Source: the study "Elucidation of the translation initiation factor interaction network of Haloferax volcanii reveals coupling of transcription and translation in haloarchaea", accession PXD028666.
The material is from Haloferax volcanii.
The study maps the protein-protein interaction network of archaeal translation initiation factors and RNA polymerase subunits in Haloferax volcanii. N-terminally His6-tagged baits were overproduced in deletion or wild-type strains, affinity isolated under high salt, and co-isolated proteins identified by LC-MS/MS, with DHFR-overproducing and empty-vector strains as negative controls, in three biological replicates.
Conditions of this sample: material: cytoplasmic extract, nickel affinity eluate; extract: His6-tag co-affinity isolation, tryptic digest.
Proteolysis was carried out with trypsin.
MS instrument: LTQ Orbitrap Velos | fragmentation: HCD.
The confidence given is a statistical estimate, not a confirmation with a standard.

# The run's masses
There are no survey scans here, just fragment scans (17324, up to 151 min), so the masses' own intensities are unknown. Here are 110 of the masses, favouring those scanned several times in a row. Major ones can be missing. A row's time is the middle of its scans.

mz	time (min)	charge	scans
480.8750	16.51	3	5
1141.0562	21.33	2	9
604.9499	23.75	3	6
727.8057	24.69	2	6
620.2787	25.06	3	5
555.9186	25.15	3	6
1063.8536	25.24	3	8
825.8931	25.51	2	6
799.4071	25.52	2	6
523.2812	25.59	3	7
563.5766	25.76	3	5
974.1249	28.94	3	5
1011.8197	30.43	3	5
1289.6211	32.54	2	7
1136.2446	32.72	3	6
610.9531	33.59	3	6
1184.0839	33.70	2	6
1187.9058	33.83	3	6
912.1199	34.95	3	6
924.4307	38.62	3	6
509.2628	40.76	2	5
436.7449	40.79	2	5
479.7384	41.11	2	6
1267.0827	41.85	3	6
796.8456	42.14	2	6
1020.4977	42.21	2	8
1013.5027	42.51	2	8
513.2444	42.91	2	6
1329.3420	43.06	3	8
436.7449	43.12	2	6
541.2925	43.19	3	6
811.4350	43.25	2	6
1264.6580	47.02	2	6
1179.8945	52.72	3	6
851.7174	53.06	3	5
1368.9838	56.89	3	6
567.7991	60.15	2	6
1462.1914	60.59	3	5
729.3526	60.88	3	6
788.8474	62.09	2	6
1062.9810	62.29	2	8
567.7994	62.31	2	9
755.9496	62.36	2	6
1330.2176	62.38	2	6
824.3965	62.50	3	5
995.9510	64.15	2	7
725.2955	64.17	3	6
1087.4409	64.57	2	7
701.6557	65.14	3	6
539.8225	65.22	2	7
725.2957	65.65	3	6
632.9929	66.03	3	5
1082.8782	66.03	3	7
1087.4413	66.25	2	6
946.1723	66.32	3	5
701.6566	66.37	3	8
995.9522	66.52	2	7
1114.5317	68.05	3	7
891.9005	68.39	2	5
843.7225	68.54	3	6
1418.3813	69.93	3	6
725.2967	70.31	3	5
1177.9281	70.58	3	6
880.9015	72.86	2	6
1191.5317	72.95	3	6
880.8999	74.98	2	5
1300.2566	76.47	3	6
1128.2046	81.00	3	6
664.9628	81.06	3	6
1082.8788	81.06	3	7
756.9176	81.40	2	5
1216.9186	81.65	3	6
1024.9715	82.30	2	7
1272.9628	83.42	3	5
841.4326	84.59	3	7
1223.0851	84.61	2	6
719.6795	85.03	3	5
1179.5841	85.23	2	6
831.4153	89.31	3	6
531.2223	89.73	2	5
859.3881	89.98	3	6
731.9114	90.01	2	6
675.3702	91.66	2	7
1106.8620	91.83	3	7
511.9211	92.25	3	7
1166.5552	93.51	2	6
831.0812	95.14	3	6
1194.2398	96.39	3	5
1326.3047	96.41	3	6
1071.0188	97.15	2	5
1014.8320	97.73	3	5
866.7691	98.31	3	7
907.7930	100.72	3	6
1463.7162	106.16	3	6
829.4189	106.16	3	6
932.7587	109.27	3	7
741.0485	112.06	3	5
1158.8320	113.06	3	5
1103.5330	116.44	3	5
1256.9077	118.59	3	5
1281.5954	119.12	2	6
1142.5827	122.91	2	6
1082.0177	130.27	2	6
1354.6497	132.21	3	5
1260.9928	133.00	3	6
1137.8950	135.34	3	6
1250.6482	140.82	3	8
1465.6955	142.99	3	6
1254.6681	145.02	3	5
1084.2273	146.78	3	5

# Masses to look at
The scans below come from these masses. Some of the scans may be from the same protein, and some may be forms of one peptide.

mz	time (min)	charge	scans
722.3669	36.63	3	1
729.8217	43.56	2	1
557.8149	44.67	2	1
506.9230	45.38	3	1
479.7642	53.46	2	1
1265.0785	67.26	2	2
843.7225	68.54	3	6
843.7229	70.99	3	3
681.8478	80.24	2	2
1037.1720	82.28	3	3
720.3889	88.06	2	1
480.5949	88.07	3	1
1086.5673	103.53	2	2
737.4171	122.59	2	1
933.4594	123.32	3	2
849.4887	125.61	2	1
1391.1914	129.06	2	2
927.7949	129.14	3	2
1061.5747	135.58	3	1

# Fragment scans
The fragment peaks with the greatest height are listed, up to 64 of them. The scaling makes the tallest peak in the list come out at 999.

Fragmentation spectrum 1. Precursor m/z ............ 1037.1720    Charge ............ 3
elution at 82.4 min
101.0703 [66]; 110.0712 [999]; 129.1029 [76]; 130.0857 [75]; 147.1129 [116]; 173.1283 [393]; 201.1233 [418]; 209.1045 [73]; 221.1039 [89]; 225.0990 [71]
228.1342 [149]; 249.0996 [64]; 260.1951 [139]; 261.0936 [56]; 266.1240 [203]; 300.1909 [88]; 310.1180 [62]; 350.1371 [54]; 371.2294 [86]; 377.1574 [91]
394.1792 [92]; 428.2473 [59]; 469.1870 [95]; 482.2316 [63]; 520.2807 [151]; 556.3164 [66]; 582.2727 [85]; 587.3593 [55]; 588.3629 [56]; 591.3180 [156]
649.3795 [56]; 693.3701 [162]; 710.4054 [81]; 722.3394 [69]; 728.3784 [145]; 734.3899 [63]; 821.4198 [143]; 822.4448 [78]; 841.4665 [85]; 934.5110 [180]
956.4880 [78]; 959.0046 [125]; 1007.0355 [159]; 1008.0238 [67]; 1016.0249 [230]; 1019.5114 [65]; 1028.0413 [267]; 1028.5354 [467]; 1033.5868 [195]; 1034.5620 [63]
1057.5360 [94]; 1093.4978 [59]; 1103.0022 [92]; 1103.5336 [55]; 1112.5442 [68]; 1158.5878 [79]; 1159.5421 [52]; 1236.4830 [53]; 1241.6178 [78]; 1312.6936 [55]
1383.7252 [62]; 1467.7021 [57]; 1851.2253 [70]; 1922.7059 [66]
Ion assignments: y_1 = 147.1129 | y_2 = 260.1951 | y_4 = 520.2807 | y_5 = 591.3180 | y_6 = 728.3784 | y_7 = 841.4665 | y_8 = 956.4880 | y_9 = 1057.5360 | y_10 = 1158.5878 | b_2 = 201.1233 | b_3 = 300.1909 | b_4 = 428.2473 | b_5 = 556.3164 | b_6 = 693.3701 | b_7 = 821.4198 | b_8 = 934.5110 | b_9 = 1033.5868 | y_1-H2O = 129.1029 | y_1-NH3 = 130.0857 | y_3-H2O = 371.2294 | y_11-CH4SO = 1241.6178 | a_2 = 173.1283 | internal HA = 209.1045 | internal VQ = 228.1342 | internal QH = 266.1240 | internal YDA = 350.1371 | internal HAME = 469.1870 | imm Q = 101.0703 | imm H = 110.0712
Sequences that fit:
* SLVQQHQLVYDALGDHM(+15.99)TTDIHAMELK - very strong

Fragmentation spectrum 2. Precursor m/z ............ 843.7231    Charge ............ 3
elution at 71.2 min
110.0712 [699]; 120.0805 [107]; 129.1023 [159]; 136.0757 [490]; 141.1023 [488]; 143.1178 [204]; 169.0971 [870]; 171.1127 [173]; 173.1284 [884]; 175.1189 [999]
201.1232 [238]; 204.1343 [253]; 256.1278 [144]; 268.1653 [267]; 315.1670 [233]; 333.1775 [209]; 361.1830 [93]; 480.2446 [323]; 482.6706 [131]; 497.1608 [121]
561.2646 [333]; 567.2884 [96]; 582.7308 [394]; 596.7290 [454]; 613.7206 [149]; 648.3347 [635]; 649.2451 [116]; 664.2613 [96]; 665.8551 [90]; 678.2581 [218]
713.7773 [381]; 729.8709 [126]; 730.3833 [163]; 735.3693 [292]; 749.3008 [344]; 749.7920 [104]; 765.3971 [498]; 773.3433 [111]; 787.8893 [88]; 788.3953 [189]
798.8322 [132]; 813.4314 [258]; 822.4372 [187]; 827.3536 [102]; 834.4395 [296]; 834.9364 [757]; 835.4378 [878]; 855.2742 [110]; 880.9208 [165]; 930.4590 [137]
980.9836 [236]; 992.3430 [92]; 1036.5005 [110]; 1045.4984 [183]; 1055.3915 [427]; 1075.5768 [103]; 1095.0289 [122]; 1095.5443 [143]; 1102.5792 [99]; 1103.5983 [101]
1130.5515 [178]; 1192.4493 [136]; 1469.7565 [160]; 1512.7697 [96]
Ion assignments: y_2 = 204.1343 | y_3 = 333.1775 | y_4 = 480.2446 | y_6 = 648.3347 | y_7 = 735.3693 | y_8 = 834.4395 | y_11 = 1103.5983 | b_2 = 201.1232 | b_9 = 1055.3915 | b_10 = 1192.4493 | b_10 2+ = 596.7290 | b_11 2+ = 678.2581 | b_12 2+ = 713.7773 | b_13 2+ = 749.3008 | b_14 2+ = 798.8322 | y_1-H2O = 129.1023 | y_3-H2O = 315.1670 | a_2 = 173.1284 | internal SPA = 256.1278 | internal DHED = 497.1608 | imm H = 110.0712 | imm F = 120.0805 | imm Y = 136.0757
Sequences that fit:
* TVDQDHEDDHYAAVVVSPAFEGK - very strong

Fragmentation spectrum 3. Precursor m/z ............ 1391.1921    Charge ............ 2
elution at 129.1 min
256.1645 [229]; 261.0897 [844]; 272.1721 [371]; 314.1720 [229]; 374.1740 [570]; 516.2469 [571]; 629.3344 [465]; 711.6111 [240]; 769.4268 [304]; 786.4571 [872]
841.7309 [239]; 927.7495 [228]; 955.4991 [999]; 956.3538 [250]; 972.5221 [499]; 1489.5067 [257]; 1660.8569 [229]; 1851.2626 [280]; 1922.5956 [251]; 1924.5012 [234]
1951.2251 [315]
Ion assignments: y_2 = 272.1721 | y_7 = 786.4571 | y_9 = 972.5221 | b_2 = 261.0897 | b_3 = 374.1740 | b_5 = 516.2469 | b_6 = 629.3344 | y_7-NH3 = 769.4268 | y_9-NH3 = 955.4991 | internal LAA = 256.1645 | internal ELA = 314.1720
Sequences that fit:
* MELAAIEDLIESHIEDADATVSRPR - strong

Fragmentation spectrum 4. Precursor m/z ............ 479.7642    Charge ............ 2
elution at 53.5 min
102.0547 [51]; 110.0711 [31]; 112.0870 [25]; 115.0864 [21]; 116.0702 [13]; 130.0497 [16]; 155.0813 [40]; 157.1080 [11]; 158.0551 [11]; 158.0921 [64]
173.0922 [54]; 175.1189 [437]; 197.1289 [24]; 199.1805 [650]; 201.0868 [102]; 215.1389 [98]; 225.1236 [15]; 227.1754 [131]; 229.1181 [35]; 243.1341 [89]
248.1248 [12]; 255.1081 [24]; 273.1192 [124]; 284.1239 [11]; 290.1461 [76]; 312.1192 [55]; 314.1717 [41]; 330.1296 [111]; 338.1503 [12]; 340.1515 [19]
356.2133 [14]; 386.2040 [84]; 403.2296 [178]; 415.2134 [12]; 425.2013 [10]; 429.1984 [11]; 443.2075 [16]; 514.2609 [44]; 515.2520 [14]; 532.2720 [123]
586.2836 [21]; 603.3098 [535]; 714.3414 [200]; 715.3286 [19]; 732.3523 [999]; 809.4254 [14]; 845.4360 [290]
Ion assignments: y_1 = 175.1189 | y_2 = 290.1461 | y_3 = 403.2296 | y_4 = 532.2720 | y_5 = 603.3098 | y_6 = 732.3523 | y_7 = 845.4360 | b_2 = 227.1754 | y_1-H2O = 157.1080 | y_1-NH3 = 158.0921 | y_2-NH3 = 273.1192 | y_3-NH3 = 386.2040 | y_4-H2O = 514.2609 | y_5-NH3 = 586.2836 | y_6-H2O = 714.3414 | y_6-NH3 = 715.3286 | a_2 = 199.1805 | internal EA-CO = 173.0922 | internal EA = 201.0868 | internal LE-CO = 215.1389 | internal LE-H2O = 225.1236 | internal LD = 229.1181 | internal LE = 243.1341 | internal EAE-H2O = 312.1192 | internal LEA = 314.1717 | internal EAE = 330.1296 | internal AELD = 429.1984 | imm E = 102.0547 | imm R-NH3 = 112.0870
Sequences that fit:
* LLEAELDR - very strong

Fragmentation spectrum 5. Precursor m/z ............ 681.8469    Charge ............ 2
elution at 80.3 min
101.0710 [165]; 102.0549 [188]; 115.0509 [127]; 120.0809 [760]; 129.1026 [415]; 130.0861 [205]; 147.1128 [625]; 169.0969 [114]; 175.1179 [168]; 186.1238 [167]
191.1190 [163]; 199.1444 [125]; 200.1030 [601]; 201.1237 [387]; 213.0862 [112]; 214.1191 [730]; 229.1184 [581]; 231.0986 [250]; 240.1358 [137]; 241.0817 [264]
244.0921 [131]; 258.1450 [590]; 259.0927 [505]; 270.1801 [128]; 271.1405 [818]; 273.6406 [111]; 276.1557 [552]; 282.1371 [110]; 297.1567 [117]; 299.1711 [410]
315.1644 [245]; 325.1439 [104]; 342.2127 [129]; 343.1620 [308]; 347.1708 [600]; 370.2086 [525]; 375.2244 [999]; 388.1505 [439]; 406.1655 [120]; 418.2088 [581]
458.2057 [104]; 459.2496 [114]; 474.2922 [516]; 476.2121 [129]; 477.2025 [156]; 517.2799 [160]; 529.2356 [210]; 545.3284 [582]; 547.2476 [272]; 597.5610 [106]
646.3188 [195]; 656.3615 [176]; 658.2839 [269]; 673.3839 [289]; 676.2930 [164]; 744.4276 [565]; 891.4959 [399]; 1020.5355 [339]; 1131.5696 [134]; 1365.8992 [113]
Ion assignments: y_1 = 147.1128 | y_2 = 276.1557 | y_3 = 375.2244 | y_4 = 474.2922 | y_5 = 545.3284 | y_6 = 673.3839 | y_7 = 744.4276 | y_8 = 891.4959 | y_9 = 1020.5355 | b_2 = 115.0509 | b_3 = 214.1191 | b_4 = 343.1620 | y_1-H2O = 129.1026 | y_1-NH3 = 130.0861 | y_2-H2O = 258.1450 | y_6-NH3 = 656.3615 | y_10-H2O = 1131.5696 | a_3 = 186.1238 | a_4 = 315.1644 | internal VV = 199.1444 | internal AQ = 200.1030 | internal VE-CO = 201.1237 | internal VE = 229.1184 | internal EE-CO = 231.0986 | internal EE-H2O = 241.0817 | internal EE = 259.0927 | internal AVV = 270.1801 | internal AQA = 271.1405 | internal QAV = 299.1711 | internal FAQ = 347.1708 | internal AQAV = 370.2086 | internal FAQA = 418.2088 | internal EFAQ = 476.2121 | imm Q = 101.0710 | imm E = 102.0549 | imm F = 120.0809
Sequences that fit:
* GGVEEFAQAVVEK - very strong

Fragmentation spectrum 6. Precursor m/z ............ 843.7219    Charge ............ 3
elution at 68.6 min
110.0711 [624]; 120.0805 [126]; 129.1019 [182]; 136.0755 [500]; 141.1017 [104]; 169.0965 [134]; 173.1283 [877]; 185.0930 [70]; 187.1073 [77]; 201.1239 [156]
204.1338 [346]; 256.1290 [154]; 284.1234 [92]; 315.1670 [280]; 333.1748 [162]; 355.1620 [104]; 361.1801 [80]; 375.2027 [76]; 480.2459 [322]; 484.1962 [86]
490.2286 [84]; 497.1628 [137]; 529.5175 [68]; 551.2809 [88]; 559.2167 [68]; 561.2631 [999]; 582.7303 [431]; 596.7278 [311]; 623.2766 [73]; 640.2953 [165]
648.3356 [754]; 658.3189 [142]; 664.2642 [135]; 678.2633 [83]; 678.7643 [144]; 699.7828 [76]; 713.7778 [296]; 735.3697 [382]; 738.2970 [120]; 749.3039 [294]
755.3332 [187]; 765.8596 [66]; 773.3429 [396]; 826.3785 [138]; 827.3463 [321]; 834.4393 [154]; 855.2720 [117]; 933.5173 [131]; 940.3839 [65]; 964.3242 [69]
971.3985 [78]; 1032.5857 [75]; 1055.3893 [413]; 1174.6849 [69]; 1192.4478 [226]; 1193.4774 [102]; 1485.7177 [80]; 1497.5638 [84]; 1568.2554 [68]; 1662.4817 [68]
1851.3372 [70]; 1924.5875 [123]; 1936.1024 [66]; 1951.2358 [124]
The same precursor as scan 2, but 3 min earlier. Shared peaks include that scan's b_12 2+, b_13 2+, y_2, y_3, y_4, y_6, y_7 and y_8.
Ion assignments: y_2 = 204.1338 | y_3 = 333.1748 | y_4 = 480.2459 | y_5 = 551.2809 | y_6 = 648.3356 | y_7 = 735.3697 | y_8 = 834.4393 | y_9 = 933.5173 | y_10 = 1032.5857 | b_2 = 201.1239 | b_9 = 1055.3893 | b_10 = 1192.4478 | b_10 2+ = 596.7278 | b_11 2+ = 678.2633 | b_12 2+ = 713.7778 | b_13 = 1497.5638 | b_13 2+ = 749.3039 | y_1-H2O = 129.1019 | y_2-NH3 = 187.1073 | y_3-H2O = 315.1670 | a_2 = 173.1283 | internal PA-CO = 141.1017 | internal PA = 169.0965 | internal SP = 185.0930 | internal SPA = 256.1290 | internal DHED = 497.1628 | imm H = 110.0711 | imm F = 120.0805 | imm Y = 136.0755
Sequences that fit:
* TVDQDHEDDHYAAVVVSPAFEGK - very strong

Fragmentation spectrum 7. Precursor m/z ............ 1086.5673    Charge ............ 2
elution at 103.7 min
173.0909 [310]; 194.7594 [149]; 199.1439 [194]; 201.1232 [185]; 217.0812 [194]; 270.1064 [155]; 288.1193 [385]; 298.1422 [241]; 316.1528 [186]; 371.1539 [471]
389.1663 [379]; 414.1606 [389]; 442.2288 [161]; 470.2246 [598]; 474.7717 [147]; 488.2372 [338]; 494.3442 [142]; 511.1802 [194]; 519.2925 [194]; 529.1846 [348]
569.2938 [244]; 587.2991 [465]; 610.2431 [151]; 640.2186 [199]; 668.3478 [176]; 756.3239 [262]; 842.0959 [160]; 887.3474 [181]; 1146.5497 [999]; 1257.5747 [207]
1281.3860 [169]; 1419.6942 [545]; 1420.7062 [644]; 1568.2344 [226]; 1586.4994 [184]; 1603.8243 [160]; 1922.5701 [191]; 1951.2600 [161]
Ion assignments: y_4 = 519.2925 | y_11 = 1146.5497 | b_2 = 173.0909 | b_3 = 288.1193 | b_4 = 389.1663 | b_5 = 488.2372 | b_6 = 587.2991 | y_12-NH3 = 1257.5747 | b_3-H2O = 270.1064 | b_4-H2O = 371.1539 | b_5-H2O = 470.2246 | b_6-H2O = 569.2938 | internal VV = 199.1439 | internal TV = 201.1232 | internal DT = 217.0812 | internal DTV-H2O = 298.1422 | internal DTV = 316.1528 | internal PGSGD = 414.1606 | internal PGSGDD = 529.1846
Sequences that fit:
* TADTVVVLVQPGSGDDVQMLK - strong

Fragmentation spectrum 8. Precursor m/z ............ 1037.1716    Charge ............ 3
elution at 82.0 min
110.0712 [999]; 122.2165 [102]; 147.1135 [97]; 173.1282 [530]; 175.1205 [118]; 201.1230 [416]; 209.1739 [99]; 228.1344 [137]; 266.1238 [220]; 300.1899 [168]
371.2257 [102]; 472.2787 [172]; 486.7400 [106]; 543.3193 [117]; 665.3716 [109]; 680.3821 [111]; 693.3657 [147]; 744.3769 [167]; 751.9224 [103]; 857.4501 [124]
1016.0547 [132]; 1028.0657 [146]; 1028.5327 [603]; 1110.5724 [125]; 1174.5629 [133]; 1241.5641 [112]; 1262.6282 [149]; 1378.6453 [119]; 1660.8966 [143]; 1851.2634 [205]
The same precursor as scan 1 and at about the same time. A modification may sit on another residue here, which would move the fragments between the two sites. The peaks in common include that scan's b_2, b_3, b_6 and y_1.
Ion assignments: y_1 = 147.1135 | y_6 = 744.3769 | y_7 = 857.4501 | y_8 2+ = 486.7400 | y_10 = 1174.5629 | b_2 = 201.1230 | b_3 = 300.1899 | b_6 = 693.3657 | y_3-H2O = 371.2257 | y_10-CH4SO = 1110.5724 | a_2 = 173.1282 | a_6 = 665.3716 | internal VQ = 228.1344 | internal QH = 266.1238 | imm H = 110.0712
Sequences that fit:
* SLVQQHQLVYDALGDHMTTDIHAM(+15.99)ELK - strong

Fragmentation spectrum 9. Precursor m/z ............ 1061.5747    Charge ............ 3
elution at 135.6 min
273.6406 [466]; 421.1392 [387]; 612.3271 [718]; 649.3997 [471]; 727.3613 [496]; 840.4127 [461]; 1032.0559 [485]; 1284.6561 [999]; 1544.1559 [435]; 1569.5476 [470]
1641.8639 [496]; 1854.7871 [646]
Ion assignments: y_6 = 612.3271 | y_7 = 727.3613 | y_12 = 1284.6561
Sequences that fit:
* LLAEGIDGAAPLPPLILDEPTVFLDGGHVSR - weak

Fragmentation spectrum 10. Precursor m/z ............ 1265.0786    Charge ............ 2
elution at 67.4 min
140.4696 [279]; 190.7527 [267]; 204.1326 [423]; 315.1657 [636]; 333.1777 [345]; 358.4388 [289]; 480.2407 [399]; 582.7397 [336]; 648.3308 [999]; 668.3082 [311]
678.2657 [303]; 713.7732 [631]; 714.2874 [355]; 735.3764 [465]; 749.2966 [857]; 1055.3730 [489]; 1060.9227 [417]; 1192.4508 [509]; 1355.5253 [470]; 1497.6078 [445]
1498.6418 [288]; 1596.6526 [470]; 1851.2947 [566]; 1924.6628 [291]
Same neutral mass as scan 6, at another charge. Recurring here: that scan's b_11 2+, b_12 2+, b_13 2+, y_2, y_3, y_4, y_6 and y_7.
Ion assignments: y_2 = 204.1326 | y_3 = 333.1777 | y_4 = 480.2407 | y_6 = 648.3308 | y_7 = 735.3764 | b_9 = 1055.3730 | b_10 = 1192.4508 | b_11 = 1355.5253 | b_11 2+ = 678.2657 | b_12 2+ = 713.7732 | b_13 = 1497.6078 | b_13 2+ = 749.2966 | b_14 = 1596.6526 | y_3-H2O = 315.1657
Sequences that fit:
* TVDQDHEDDHYAAVVVSPAFEGK - very strong

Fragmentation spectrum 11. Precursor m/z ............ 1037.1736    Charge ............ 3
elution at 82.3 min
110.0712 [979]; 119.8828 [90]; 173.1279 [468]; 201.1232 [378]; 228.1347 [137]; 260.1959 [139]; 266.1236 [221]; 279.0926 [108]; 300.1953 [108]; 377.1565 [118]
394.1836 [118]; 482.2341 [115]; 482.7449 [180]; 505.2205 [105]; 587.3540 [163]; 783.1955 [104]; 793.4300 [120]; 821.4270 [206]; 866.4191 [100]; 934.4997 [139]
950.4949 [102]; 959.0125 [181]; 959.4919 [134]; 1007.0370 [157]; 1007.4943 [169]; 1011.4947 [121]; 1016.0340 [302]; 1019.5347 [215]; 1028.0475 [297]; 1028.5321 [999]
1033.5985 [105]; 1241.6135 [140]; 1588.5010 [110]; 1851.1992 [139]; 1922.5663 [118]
Ion assignments: y_2 = 260.1959 | b_2 = 201.1232 | b_3 = 300.1953 | b_7 = 821.4270 | b_8 = 934.4997 | b_9 = 1033.5985 | y_11-CH4SO = 1241.6135 | a_2 = 173.1279 | a_7 = 793.4300 | internal QQH = 394.1836 | imm H = 110.0712
Sequences that fit:
* SLVQQHQLVYDALGDHM(+15.99)TTDIHAMELK - very weak
* SLVQQHQLVYDALGDHMTTDIHAM(+15.99)ELK - very weak

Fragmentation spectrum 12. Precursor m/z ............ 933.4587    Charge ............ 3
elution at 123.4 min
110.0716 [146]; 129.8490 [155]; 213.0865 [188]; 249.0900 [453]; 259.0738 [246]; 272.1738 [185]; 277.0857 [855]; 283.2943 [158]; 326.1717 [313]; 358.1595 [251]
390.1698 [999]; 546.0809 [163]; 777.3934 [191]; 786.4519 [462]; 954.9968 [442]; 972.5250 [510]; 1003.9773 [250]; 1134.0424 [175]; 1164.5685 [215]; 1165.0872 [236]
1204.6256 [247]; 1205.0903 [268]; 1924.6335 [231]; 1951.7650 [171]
Ion assignments: y_2 = 272.1738 | y_7 = 786.4519 | y_9 = 972.5250 | y_14 2+ = 777.3934 | y_17 2+ = 954.9968 | y_22 2+ = 1204.6256 | b_2 = 277.0857 | b_3 = 390.1698 | y_18-NH3 2+ = 1003.9773 | b_2-CH4SO = 213.0865 | b_2-H2O = 259.0738 | b_3-CH4SO = 326.1717 | a_2 = 249.0900 | internal IED = 358.1595 | imm H = 110.0716
Sequences that fit:
* M(+15.99)ELAAIEDLIESHIEDADATVSRPR at M+1 - strong

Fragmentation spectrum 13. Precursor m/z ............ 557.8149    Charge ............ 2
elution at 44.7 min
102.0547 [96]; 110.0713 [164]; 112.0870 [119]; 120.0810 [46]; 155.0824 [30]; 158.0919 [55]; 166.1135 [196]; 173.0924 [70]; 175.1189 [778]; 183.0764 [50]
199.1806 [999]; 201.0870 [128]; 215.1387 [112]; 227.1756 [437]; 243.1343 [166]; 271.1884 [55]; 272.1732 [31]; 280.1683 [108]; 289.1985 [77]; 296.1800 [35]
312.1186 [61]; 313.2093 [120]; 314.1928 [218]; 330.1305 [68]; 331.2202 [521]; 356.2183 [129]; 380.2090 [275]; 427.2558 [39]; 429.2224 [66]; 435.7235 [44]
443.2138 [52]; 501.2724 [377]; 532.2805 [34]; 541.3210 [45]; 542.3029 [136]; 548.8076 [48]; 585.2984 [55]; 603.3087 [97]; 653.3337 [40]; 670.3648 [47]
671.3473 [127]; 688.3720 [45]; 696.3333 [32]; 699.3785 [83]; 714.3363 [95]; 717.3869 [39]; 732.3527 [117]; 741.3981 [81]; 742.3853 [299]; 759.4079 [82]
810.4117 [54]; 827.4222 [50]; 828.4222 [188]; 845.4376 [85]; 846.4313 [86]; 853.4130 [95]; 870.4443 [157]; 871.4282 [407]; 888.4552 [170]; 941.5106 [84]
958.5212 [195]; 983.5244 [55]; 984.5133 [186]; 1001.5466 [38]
Compared with scan 4, the neutral mass is about 156.10 Da heavier. Recurring here: scan 4's b_2 and y_1. Moved by the same mass: scan 4's y_4 to 688.3720 (y_5 here), y_5 to 759.4079 (y_6 here), y_6 to 888.4552 (y_7 here), y_7 to 1001.5466 (y_8 here).
Ion assignments: y_1 = 175.1189 | y_2 = 331.2202 | y_4 2+ = 280.1683 | y_5 = 688.3720 | y_6 = 759.4079 | y_6 2+ = 380.2090 | y_7 = 888.4552 | y_8 = 1001.5466 | y_8 2+ = 501.2724 | b_2 = 227.1756 | b_3 = 356.2183 | b_4 = 427.2558 | y_1-NH3 = 158.0919 | y_2-H2O = 313.2093 | y_2-NH3 = 314.1928 | y_3-NH3 = 429.2224 | y_4-H2O = 541.3210 | y_4-NH3 = 542.3029 | y_5-H2O = 670.3648 | y_5-NH3 = 671.3473 | y_6-H2O = 741.3981 | y_6-NH3 = 742.3853 | y_7-H2O = 870.4443 | y_7-NH3 = 871.4282 | y_7-H2O 2+ = 435.7235 | y_8-H2O = 983.5244 | y_8-NH3 = 984.5133 | a_2 = 199.1806 | prec-H2O 2+ = 548.8076 | internal EA-CO = 173.0924 | internal EA-H2O = 183.0764 | internal EA = 201.0870 | internal LE-CO = 215.1387 | internal LE = 243.1343 | internal EAE-H2O = 312.1186 | internal EAE = 330.1305 | internal LEAE = 443.2138 | imm E = 102.0547 | imm R-NH3 = 112.0870
Sequences that fit:
* LLEAELDRR - very strong

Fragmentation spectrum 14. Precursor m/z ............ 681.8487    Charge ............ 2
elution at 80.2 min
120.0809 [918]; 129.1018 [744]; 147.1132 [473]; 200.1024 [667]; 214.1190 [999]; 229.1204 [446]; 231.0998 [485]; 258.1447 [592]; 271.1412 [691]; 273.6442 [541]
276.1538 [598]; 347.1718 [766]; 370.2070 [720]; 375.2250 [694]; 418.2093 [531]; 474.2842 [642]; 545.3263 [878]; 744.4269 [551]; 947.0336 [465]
Same precursor as scan 5 and at about the same time. Shared peaks include that scan's b_3, y_1, y_2, y_3, y_5 and y_7.
Ion assignments: y_1 = 147.1132 | y_2 = 276.1538 | y_3 = 375.2250 | y_5 = 545.3263 | y_7 = 744.4269 | b_3 = 214.1190 | y_1-H2O = 129.1018 | y_2-H2O = 258.1447 | internal AQ = 200.1024 | internal VE = 229.1204 | internal AQA = 271.1412 | internal FAQ = 347.1718 | internal AQAV = 370.2070 | internal FAQA = 418.2093 | imm F = 120.0809
Sequences that fit:
* GGVEEFAQAVVEK - very strong

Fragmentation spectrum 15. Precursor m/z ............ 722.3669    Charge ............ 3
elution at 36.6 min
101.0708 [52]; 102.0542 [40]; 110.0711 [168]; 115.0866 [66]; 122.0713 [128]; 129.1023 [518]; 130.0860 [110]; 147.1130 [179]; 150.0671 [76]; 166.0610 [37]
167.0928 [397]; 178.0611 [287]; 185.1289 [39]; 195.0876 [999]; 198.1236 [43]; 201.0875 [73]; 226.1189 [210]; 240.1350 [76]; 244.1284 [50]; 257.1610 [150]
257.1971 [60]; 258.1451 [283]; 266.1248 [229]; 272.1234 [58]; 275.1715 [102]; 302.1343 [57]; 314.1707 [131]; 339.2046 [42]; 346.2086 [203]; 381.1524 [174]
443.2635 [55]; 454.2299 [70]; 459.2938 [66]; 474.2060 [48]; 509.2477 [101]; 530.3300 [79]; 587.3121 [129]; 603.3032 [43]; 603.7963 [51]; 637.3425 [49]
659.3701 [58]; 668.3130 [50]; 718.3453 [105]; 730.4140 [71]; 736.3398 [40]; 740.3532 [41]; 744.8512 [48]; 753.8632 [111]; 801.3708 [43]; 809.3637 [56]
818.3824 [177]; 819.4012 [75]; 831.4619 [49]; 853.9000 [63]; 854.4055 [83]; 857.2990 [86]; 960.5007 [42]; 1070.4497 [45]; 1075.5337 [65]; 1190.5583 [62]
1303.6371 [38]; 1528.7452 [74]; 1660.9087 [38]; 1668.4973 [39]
Ion assignments: y_1 = 147.1130 | y_2 = 275.1715 | y_3 = 346.2086 | y_4 = 459.2938 | y_5 = 530.3300 | y_6 = 659.3701 | y_7 = 730.4140 | y_8 = 831.4619 | y_9 = 960.5007 | y_10 = 1075.5337 | y_11 = 1190.5583 | y_12 = 1303.6371 | y_14 = 1528.7452 | b_2 = 195.0876 | b_3 = 266.1248 | b_4 = 381.1524 | b_5 = 509.2477 | b_6 = 637.3425 | b_11 2+ = 603.3032 | b_13 2+ = 718.3453 | b_14 2+ = 753.8632 | b_15 2+ = 818.3824 | b_16 2+ = 853.9000 | y_1-H2O = 129.1023 | y_1-NH3 = 130.0860 | y_2-H2O = 257.1610 | y_2-NH3 = 258.1451 | b_14-H2O 2+ = 744.8512 | a_2 = 167.0928 | internal AL = 185.1289 | internal PQ-CO = 198.1236 | internal AE = 201.0875 | internal PQ = 226.1189 | internal DK = 244.1284 | internal KK = 257.1971 | internal AEA = 272.1234 | internal ETA = 302.1343 | internal EAL = 314.1707 | internal PQL = 339.2046 | internal ADKK = 443.2635 | internal PQLD = 454.2299 | imm Q = 101.0708 | imm E = 102.0542 | imm H = 110.0711 | b_16 2+ M+1 = 854.4055
Sequences that fit:
* GHADKKPQLDDETAEALAQK - very strong

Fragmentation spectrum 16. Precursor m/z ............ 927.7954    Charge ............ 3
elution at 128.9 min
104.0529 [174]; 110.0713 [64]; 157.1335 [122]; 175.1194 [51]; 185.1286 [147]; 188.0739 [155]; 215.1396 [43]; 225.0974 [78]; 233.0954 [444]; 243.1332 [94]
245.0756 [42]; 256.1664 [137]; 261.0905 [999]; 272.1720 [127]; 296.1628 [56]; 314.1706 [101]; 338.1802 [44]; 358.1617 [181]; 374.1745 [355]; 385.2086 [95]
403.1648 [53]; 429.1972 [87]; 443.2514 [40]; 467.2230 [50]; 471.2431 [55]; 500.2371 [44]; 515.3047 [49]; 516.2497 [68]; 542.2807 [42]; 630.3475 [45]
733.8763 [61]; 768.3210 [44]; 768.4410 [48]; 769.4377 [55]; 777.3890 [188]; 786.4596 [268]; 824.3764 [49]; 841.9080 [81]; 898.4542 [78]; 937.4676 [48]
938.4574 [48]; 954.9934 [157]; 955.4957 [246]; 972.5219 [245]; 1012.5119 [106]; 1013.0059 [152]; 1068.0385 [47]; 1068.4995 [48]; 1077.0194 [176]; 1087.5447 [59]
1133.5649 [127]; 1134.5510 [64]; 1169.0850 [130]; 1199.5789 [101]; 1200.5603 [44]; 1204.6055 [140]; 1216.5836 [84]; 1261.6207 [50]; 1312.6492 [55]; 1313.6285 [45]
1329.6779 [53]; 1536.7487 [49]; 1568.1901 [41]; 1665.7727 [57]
Same neutral mass as scan 3, in a different charge state and at about the same time. The peaks in common include that scan's b_2, b_3, b_5, y_2, y_7 and y_9.
Ion assignments: y_1 = 175.1194 | y_2 = 272.1720 | y_4 = 515.3047 | y_7 = 786.4596 | y_9 = 972.5219 | y_10 = 1087.5447 | y_11 = 1216.5836 | y_12 = 1329.6779 | y_13 2+ = 733.8763 | y_14 2+ = 777.3890 | y_15 2+ = 841.9080 | y_16 2+ = 898.4542 | y_17 2+ = 954.9934 | y_18 2+ = 1012.5119 | y_19 2+ = 1077.0194 | y_20 2+ = 1133.5649 | y_21 2+ = 1169.0850 | y_22 2+ = 1204.6055 | b_2 = 261.0905 | b_3 = 374.1745 | b_5 = 516.2497 | y_7-H2O = 768.4410 | y_7-NH3 = 769.4377 | y_9-NH3 = 955.4957 | y_12-NH3 = 1312.6492 | y_14-NH3 = 1536.7487 | y_15-NH3 = 1665.7727 | a_2 = 233.0954 | internal LA-CO = 157.1335 | internal LA = 185.1286 | internal EL-CO = 215.1396 | internal SH = 225.0974 | internal EL = 243.1332 | internal ED = 245.0756 | internal LAA = 256.1664 | internal ELA-H2O = 296.1628 | internal ELA = 314.1706 | internal SHI = 338.1802 | internal IED = 358.1617 | internal ELAA = 385.2086 | internal AIED = 429.1972 | internal LIES = 443.2514 | internal IESH = 467.2230 | internal IEDL = 471.2431 | imm M = 104.0529 | imm H = 110.0713 | y_18 2+ M+1 = 1013.0059
Sequences that fit:
* MELAAIEDLIESHIEDADATVSRPR - very strong

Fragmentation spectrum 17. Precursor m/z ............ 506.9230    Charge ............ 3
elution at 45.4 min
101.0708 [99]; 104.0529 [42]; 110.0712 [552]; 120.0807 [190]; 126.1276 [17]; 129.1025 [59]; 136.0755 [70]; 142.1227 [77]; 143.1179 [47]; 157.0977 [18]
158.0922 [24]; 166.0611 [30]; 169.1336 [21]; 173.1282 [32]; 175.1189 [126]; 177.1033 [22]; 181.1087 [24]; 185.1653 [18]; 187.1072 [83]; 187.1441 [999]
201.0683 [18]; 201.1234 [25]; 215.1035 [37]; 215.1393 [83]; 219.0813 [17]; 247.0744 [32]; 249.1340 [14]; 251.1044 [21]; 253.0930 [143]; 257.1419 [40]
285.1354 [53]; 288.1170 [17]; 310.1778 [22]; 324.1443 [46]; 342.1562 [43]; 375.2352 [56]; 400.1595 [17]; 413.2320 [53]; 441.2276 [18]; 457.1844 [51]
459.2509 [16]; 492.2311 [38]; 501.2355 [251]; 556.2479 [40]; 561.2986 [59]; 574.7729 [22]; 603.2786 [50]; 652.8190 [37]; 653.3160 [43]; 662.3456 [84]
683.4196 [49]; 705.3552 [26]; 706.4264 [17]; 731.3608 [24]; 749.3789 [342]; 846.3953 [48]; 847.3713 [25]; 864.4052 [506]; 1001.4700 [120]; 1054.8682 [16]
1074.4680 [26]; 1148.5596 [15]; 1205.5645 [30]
Ion assignments: y_1 = 175.1189 | y_3 = 375.2352 | y_5 = 561.2986 | y_6 = 662.3456 | y_7 = 749.3789 | y_8 = 864.4052 | y_9 = 1001.4700 | y_9 2+ = 501.2355 | y_10 2+ = 574.7729 | y_11 = 1205.5645 | y_11 2+ = 603.2786 | y_12 2+ = 652.8190 | b_2 = 215.1393 | y_1-NH3 = 158.0922 | y_8-H2O = 846.3953 | y_8-NH3 = 847.3713 | y_9-H2O 2+ = 492.2311 | a_2 = 187.1441 | internal VG-CO = 129.1025 | internal VG = 157.0977 | internal TV-CO = 173.1282 | internal TV = 201.1234 | internal HD = 253.0930 | internal FH-CO = 257.1419 | internal FH = 285.1354 | internal TGE = 288.1170 | internal GFH = 342.1562 | internal FHD = 400.1595 | internal VGFH = 441.2276 | internal GFHD = 457.1844 | imm H = 110.0712 | imm F = 120.0807 | y_12 2+ M+1 = 653.3160
Sequences that fit:
* TIVGFHDSTGETVR - very strong

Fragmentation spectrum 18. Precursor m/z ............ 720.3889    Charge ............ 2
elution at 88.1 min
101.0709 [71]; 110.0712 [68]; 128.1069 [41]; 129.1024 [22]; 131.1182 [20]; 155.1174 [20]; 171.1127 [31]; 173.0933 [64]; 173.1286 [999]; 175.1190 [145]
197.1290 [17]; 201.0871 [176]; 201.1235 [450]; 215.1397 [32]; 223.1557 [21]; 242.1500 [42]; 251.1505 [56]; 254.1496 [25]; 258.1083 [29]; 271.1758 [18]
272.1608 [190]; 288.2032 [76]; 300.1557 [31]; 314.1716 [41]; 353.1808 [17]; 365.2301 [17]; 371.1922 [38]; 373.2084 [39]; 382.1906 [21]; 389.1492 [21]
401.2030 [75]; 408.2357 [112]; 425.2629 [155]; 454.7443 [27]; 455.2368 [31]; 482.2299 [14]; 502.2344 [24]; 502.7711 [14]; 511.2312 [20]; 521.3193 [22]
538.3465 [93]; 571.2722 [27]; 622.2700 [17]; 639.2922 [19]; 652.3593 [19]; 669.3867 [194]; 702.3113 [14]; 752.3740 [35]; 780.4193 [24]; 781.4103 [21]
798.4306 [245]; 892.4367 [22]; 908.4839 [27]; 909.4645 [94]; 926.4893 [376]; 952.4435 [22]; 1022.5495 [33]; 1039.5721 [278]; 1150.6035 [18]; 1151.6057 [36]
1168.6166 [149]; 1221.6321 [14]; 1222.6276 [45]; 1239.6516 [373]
Ion assignments: y_1 = 175.1190 | y_2 = 288.2032 | y_3 = 425.2629 | y_4 = 538.3465 | y_5 = 669.3867 | y_6 = 798.4306 | y_7 = 926.4893 | y_8 = 1039.5721 | y_9 = 1168.6166 | y_10 = 1239.6516 | b_2 = 201.1235 | b_3 = 272.1608 | b_4 = 401.2030 | y_2-NH3 = 271.1758 | y_3-NH3 = 408.2357 | y_4-NH3 = 521.3193 | y_5-NH3 = 652.3593 | y_6-H2O = 780.4193 | y_6-NH3 = 781.4103 | y_7-H2O = 908.4839 | y_7-NH3 = 909.4645 | y_7-H2O 2+ = 454.7443 | y_7-NH3 2+ = 455.2368 | y_8-NH3 = 1022.5495 | y_9-H2O = 1150.6035 | y_10-H2O = 1221.6321 | y_10-NH3 = 1222.6276 | b_3-H2O = 254.1496 | a_2 = 173.1286 | a_4 = 373.2084 | internal VA = 171.1127 | internal AE-CO = 173.0933 | internal AE = 201.0871 | internal IH-CO = 223.1557 | internal LQ = 242.1500 | internal IH = 251.1505 | internal QE = 258.1083 | internal VAE = 300.1557 | internal AEL = 314.1716 | internal ELQ-H2O = 353.1808 | internal ELQ = 371.1922 | internal MIH = 382.1906 | internal QEM = 389.1492 | internal LQEM = 502.2344 | internal EMIH = 511.2312 | imm Q = 101.0709 | imm H = 110.0712
Sequences that fit:
* TVAELQEMIHLR - very strong

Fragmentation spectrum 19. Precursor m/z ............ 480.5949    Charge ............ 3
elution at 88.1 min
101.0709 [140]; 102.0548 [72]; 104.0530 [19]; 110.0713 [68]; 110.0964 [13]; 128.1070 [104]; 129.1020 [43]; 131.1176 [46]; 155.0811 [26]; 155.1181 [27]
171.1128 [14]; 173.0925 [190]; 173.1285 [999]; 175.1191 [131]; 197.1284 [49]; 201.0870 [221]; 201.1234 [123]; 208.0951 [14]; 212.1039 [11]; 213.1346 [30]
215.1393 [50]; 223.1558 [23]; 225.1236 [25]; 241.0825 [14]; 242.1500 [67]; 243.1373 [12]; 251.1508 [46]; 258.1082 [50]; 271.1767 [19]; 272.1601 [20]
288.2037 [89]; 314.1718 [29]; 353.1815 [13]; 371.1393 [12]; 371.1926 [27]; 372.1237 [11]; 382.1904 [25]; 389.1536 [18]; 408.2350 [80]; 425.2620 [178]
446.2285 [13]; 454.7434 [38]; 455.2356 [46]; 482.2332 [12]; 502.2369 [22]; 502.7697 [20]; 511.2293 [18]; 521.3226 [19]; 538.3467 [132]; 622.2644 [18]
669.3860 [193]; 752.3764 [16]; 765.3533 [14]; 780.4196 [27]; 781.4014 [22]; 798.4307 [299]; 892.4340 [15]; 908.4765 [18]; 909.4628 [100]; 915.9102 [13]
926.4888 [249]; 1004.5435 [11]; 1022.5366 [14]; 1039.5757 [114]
Same neutral mass as scan 18, at another charge and at about the same time. Recurring here: scan 18's y_1, y_2, y_3, y_4, y_5, y_6, y_7 and y_8.
Ion assignments: y_1 = 175.1191 | y_2 = 288.2037 | y_3 = 425.2620 | y_3 2+ = 213.1346 | y_4 = 538.3467 | y_5 = 669.3860 | y_6 = 798.4307 | y_7 = 926.4888 | y_8 = 1039.5757 | b_2 = 201.1234 | b_3 = 272.1601 | y_2-NH3 = 271.1767 | y_3-NH3 = 408.2350 | y_4-NH3 = 521.3226 | y_6-H2O = 780.4196 | y_6-NH3 = 781.4014 | y_7-H2O = 908.4765 | y_7-NH3 = 909.4628 | y_7-H2O 2+ = 454.7434 | y_7-NH3 2+ = 455.2356 | y_8-NH3 = 1022.5366 | a_2 = 173.1285 | internal VA = 171.1128 | internal AE-CO = 173.0925 | internal AE = 201.0870 | internal IH-CO = 223.1558 | internal LQ = 242.1500 | internal IH = 251.1508 | internal QE = 258.1082 | internal AEL = 314.1718 | internal ELQ-H2O = 353.1815 | internal ELQ = 371.1926 | internal MIH = 382.1904 | internal LQEM = 502.2369 | imm Q = 101.0709 | imm E = 102.0548 | imm M = 104.0530 | imm H = 110.0713
Sequences that fit:
* TVAELQEMIHLR - very strong

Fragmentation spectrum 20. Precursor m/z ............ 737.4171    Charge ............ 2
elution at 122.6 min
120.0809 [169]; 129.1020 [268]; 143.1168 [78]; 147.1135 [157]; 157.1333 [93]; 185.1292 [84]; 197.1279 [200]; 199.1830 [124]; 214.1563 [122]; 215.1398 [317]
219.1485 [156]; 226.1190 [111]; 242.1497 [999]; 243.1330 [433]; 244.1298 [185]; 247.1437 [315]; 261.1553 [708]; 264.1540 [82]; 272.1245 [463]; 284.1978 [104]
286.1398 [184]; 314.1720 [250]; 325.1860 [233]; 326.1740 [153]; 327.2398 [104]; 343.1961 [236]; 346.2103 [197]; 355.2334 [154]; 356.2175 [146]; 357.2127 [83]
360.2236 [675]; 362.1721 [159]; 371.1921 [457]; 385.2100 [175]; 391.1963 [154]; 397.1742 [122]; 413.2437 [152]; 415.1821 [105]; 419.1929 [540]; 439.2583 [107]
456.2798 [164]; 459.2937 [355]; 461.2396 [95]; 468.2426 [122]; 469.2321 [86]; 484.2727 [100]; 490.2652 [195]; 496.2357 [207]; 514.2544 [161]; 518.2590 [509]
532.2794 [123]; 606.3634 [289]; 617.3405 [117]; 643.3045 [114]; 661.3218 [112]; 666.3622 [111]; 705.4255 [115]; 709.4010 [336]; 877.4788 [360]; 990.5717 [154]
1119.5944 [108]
Ion assignments: y_1 = 147.1135 | y_2 = 261.1553 | y_3 = 360.2236 | y_4 = 459.2937 | y_5 = 606.3634 | y_6 = 705.4255 | y_8 = 877.4788 | y_9 = 990.5717 | y_10 = 1119.5944 | b_3 = 242.1497 | b_4 = 355.2334 | b_5 = 484.2727 | y_1-H2O = 129.1020 | y_2-NH3 = 244.1298 | y_3-NH3 = 343.1961 | a_3 = 214.1563 | a_4 = 327.2398 | a_5 = 456.2798 | internal GDV = 272.1245 | internal GIL = 284.1978 | internal IGD = 286.1398 | internal VFV = 346.2103 | internal ILE = 356.2175 | internal DVF = 362.1721 | internal IGDV = 385.2100 | internal EIGD = 415.1821 | internal GDVF = 419.1929 | internal DVFV = 461.2396 | imm F = 120.0809
Sequences that fit:
* AGILEIGDVFVVNK - very strong

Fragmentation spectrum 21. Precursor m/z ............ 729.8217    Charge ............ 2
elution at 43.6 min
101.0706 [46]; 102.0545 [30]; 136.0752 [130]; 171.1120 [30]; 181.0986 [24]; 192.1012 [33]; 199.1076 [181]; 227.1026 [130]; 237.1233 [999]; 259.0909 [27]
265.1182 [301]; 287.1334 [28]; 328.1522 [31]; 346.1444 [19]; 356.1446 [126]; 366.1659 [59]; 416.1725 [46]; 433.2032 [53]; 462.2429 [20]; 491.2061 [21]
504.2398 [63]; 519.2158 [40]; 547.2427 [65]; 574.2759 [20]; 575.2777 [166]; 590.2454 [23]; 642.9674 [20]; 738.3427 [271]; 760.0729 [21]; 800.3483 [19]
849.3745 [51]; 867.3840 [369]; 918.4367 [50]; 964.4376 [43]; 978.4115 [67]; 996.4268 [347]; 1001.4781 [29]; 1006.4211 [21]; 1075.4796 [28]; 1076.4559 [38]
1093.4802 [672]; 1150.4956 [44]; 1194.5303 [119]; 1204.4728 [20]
Ion assignments: y_3 = 433.2032 | y_4 = 504.2398 | y_5 = 575.2777 | y_6 = 738.3427 | y_7 = 867.3840 | y_8 = 996.4268 | y_9 = 1093.4802 | y_9 2+ = 547.2427 | y_10 = 1194.5303 | b_2 = 265.1182 | b_3 = 366.1659 | y_2-H2O = 259.0909 | y_7-H2O = 849.3745 | y_8-H2O = 978.4115 | y_9-NH3 = 1076.4559 | a_2 = 237.1233 | internal TP-CO = 171.1120 | internal TP-H2O = 181.0986 | internal TP = 199.1076 | internal PE = 227.1026 | internal TPE = 328.1522 | internal PEE = 356.1446 | internal YAAR = 462.2429 | internal PEEYA = 590.2454 | imm E = 102.0545 | imm Y = 136.0752
Sequences that fit:
* TYTPEEYAAREE - very strong

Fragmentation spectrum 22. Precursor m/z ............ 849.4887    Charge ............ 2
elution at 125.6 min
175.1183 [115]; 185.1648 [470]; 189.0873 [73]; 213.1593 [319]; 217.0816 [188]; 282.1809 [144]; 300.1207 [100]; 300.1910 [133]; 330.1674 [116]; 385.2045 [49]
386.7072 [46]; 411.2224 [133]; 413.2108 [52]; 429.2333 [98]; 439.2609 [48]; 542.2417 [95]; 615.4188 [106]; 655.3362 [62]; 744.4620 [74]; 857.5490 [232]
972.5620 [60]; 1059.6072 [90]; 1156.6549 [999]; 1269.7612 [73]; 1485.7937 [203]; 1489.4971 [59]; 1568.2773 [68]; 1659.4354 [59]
Ion assignments: y_1 = 175.1183 | y_5 = 615.4188 | y_6 = 744.4620 | y_7 = 857.5490 | y_8 = 972.5620 | y_9 = 1059.6072 | y_10 = 1156.6549 | y_13 = 1485.7937 | b_2 = 213.1593 | b_3 = 300.1910 | b_4 = 429.2333 | b_3-H2O = 282.1809 | b_4-H2O = 411.2224 | a_2 = 185.1648 | internal SE-CO = 189.0873 | internal SE = 217.0816 | internal PSD = 300.1207 | internal ISE = 330.1674 | internal PSDIE = 542.2417
Sequences that fit:
* VISEIPSDIELTLLR - very strong

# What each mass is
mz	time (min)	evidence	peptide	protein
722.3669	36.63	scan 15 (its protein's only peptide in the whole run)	GHADKKPQLDDETAEALAQK	Large ribosomal subunit protein eL32 (A0A558FWI8) (rests on one peptide)
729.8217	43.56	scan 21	TYTPEEYAAREE	BolA family transcriptional regulator (A0A558GC38)
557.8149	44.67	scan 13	LLEAELDRR	meaB
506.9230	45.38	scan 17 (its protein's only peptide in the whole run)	TIVGFHDSTGETVR	Uncharacterized protein (A0A8T5C3K6) (rests on one peptide)
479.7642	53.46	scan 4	LLEAELDR	meaB
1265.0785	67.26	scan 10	TVDQDHEDDHYAAVVVSPAFEGK	BolA family transcriptional regulator (A0A558GC38)
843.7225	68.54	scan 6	TVDQDHEDDHYAAVVVSPAFEGK	BolA family transcriptional regulator (A0A558GC38)
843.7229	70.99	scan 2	TVDQDHEDDHYAAVVVSPAFEGK	BolA family transcriptional regulator (A0A558GC38)
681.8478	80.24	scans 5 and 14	GGVEEFAQAVVEK	meaB
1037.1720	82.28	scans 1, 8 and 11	SLVQQHQLVYDALGDHM(+15.99)TTDIHAMELK	BolA family transcriptional regulator (A0A558GC38)
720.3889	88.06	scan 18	TVAELQEMIHLR	meaB
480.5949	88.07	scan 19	TVAELQEMIHLR	meaB
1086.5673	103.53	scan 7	TADTVVVLVQPGSGDDVQMLK	meaB
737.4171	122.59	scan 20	AGILEIGDVFVVNK	meaB
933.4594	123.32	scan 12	M(+15.99)ELAAIEDLIESHIEDADATVSRPR at M+1	BolA family transcriptional regulator (A0A558GC38)
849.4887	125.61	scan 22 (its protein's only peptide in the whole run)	VISEIPSDIELTLLR	Helix-turn-helix domain-containing protein (A0A8T5D5P2) (rests on one peptide)
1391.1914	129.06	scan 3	MELAAIEDLIESHIEDADATVSRPR	BolA family transcriptional regulator (A0A558GC38)
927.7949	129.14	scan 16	MELAAIEDLIESHIEDADATVSRPR	BolA family transcriptional regulator (A0A558GC38)
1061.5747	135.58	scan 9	LLAEGIDGAAPLPPLILDEPTVFLDGGHVSR (uncertain)	rad50, if the peptide is right

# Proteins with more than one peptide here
- Scans 1, 2, 3, 6, 8, 10, 12, 16 and 21: 4 peptides of BolA family transcriptional regulator (FQA18_07150, A0A558GC38). These scans cover residues 1-87 of its 87 residues. Scan 11 may belong here too.
- Scans 4, 5, 7, 13, 14, 18, 19 and 20: 6 peptides of Methylmalonyl Co-A mutase-associated GTPase MeaB (meaB, A0A558G8S4). These scans cover residues 162-196, 205-216 and 325-346 of its 370 residues.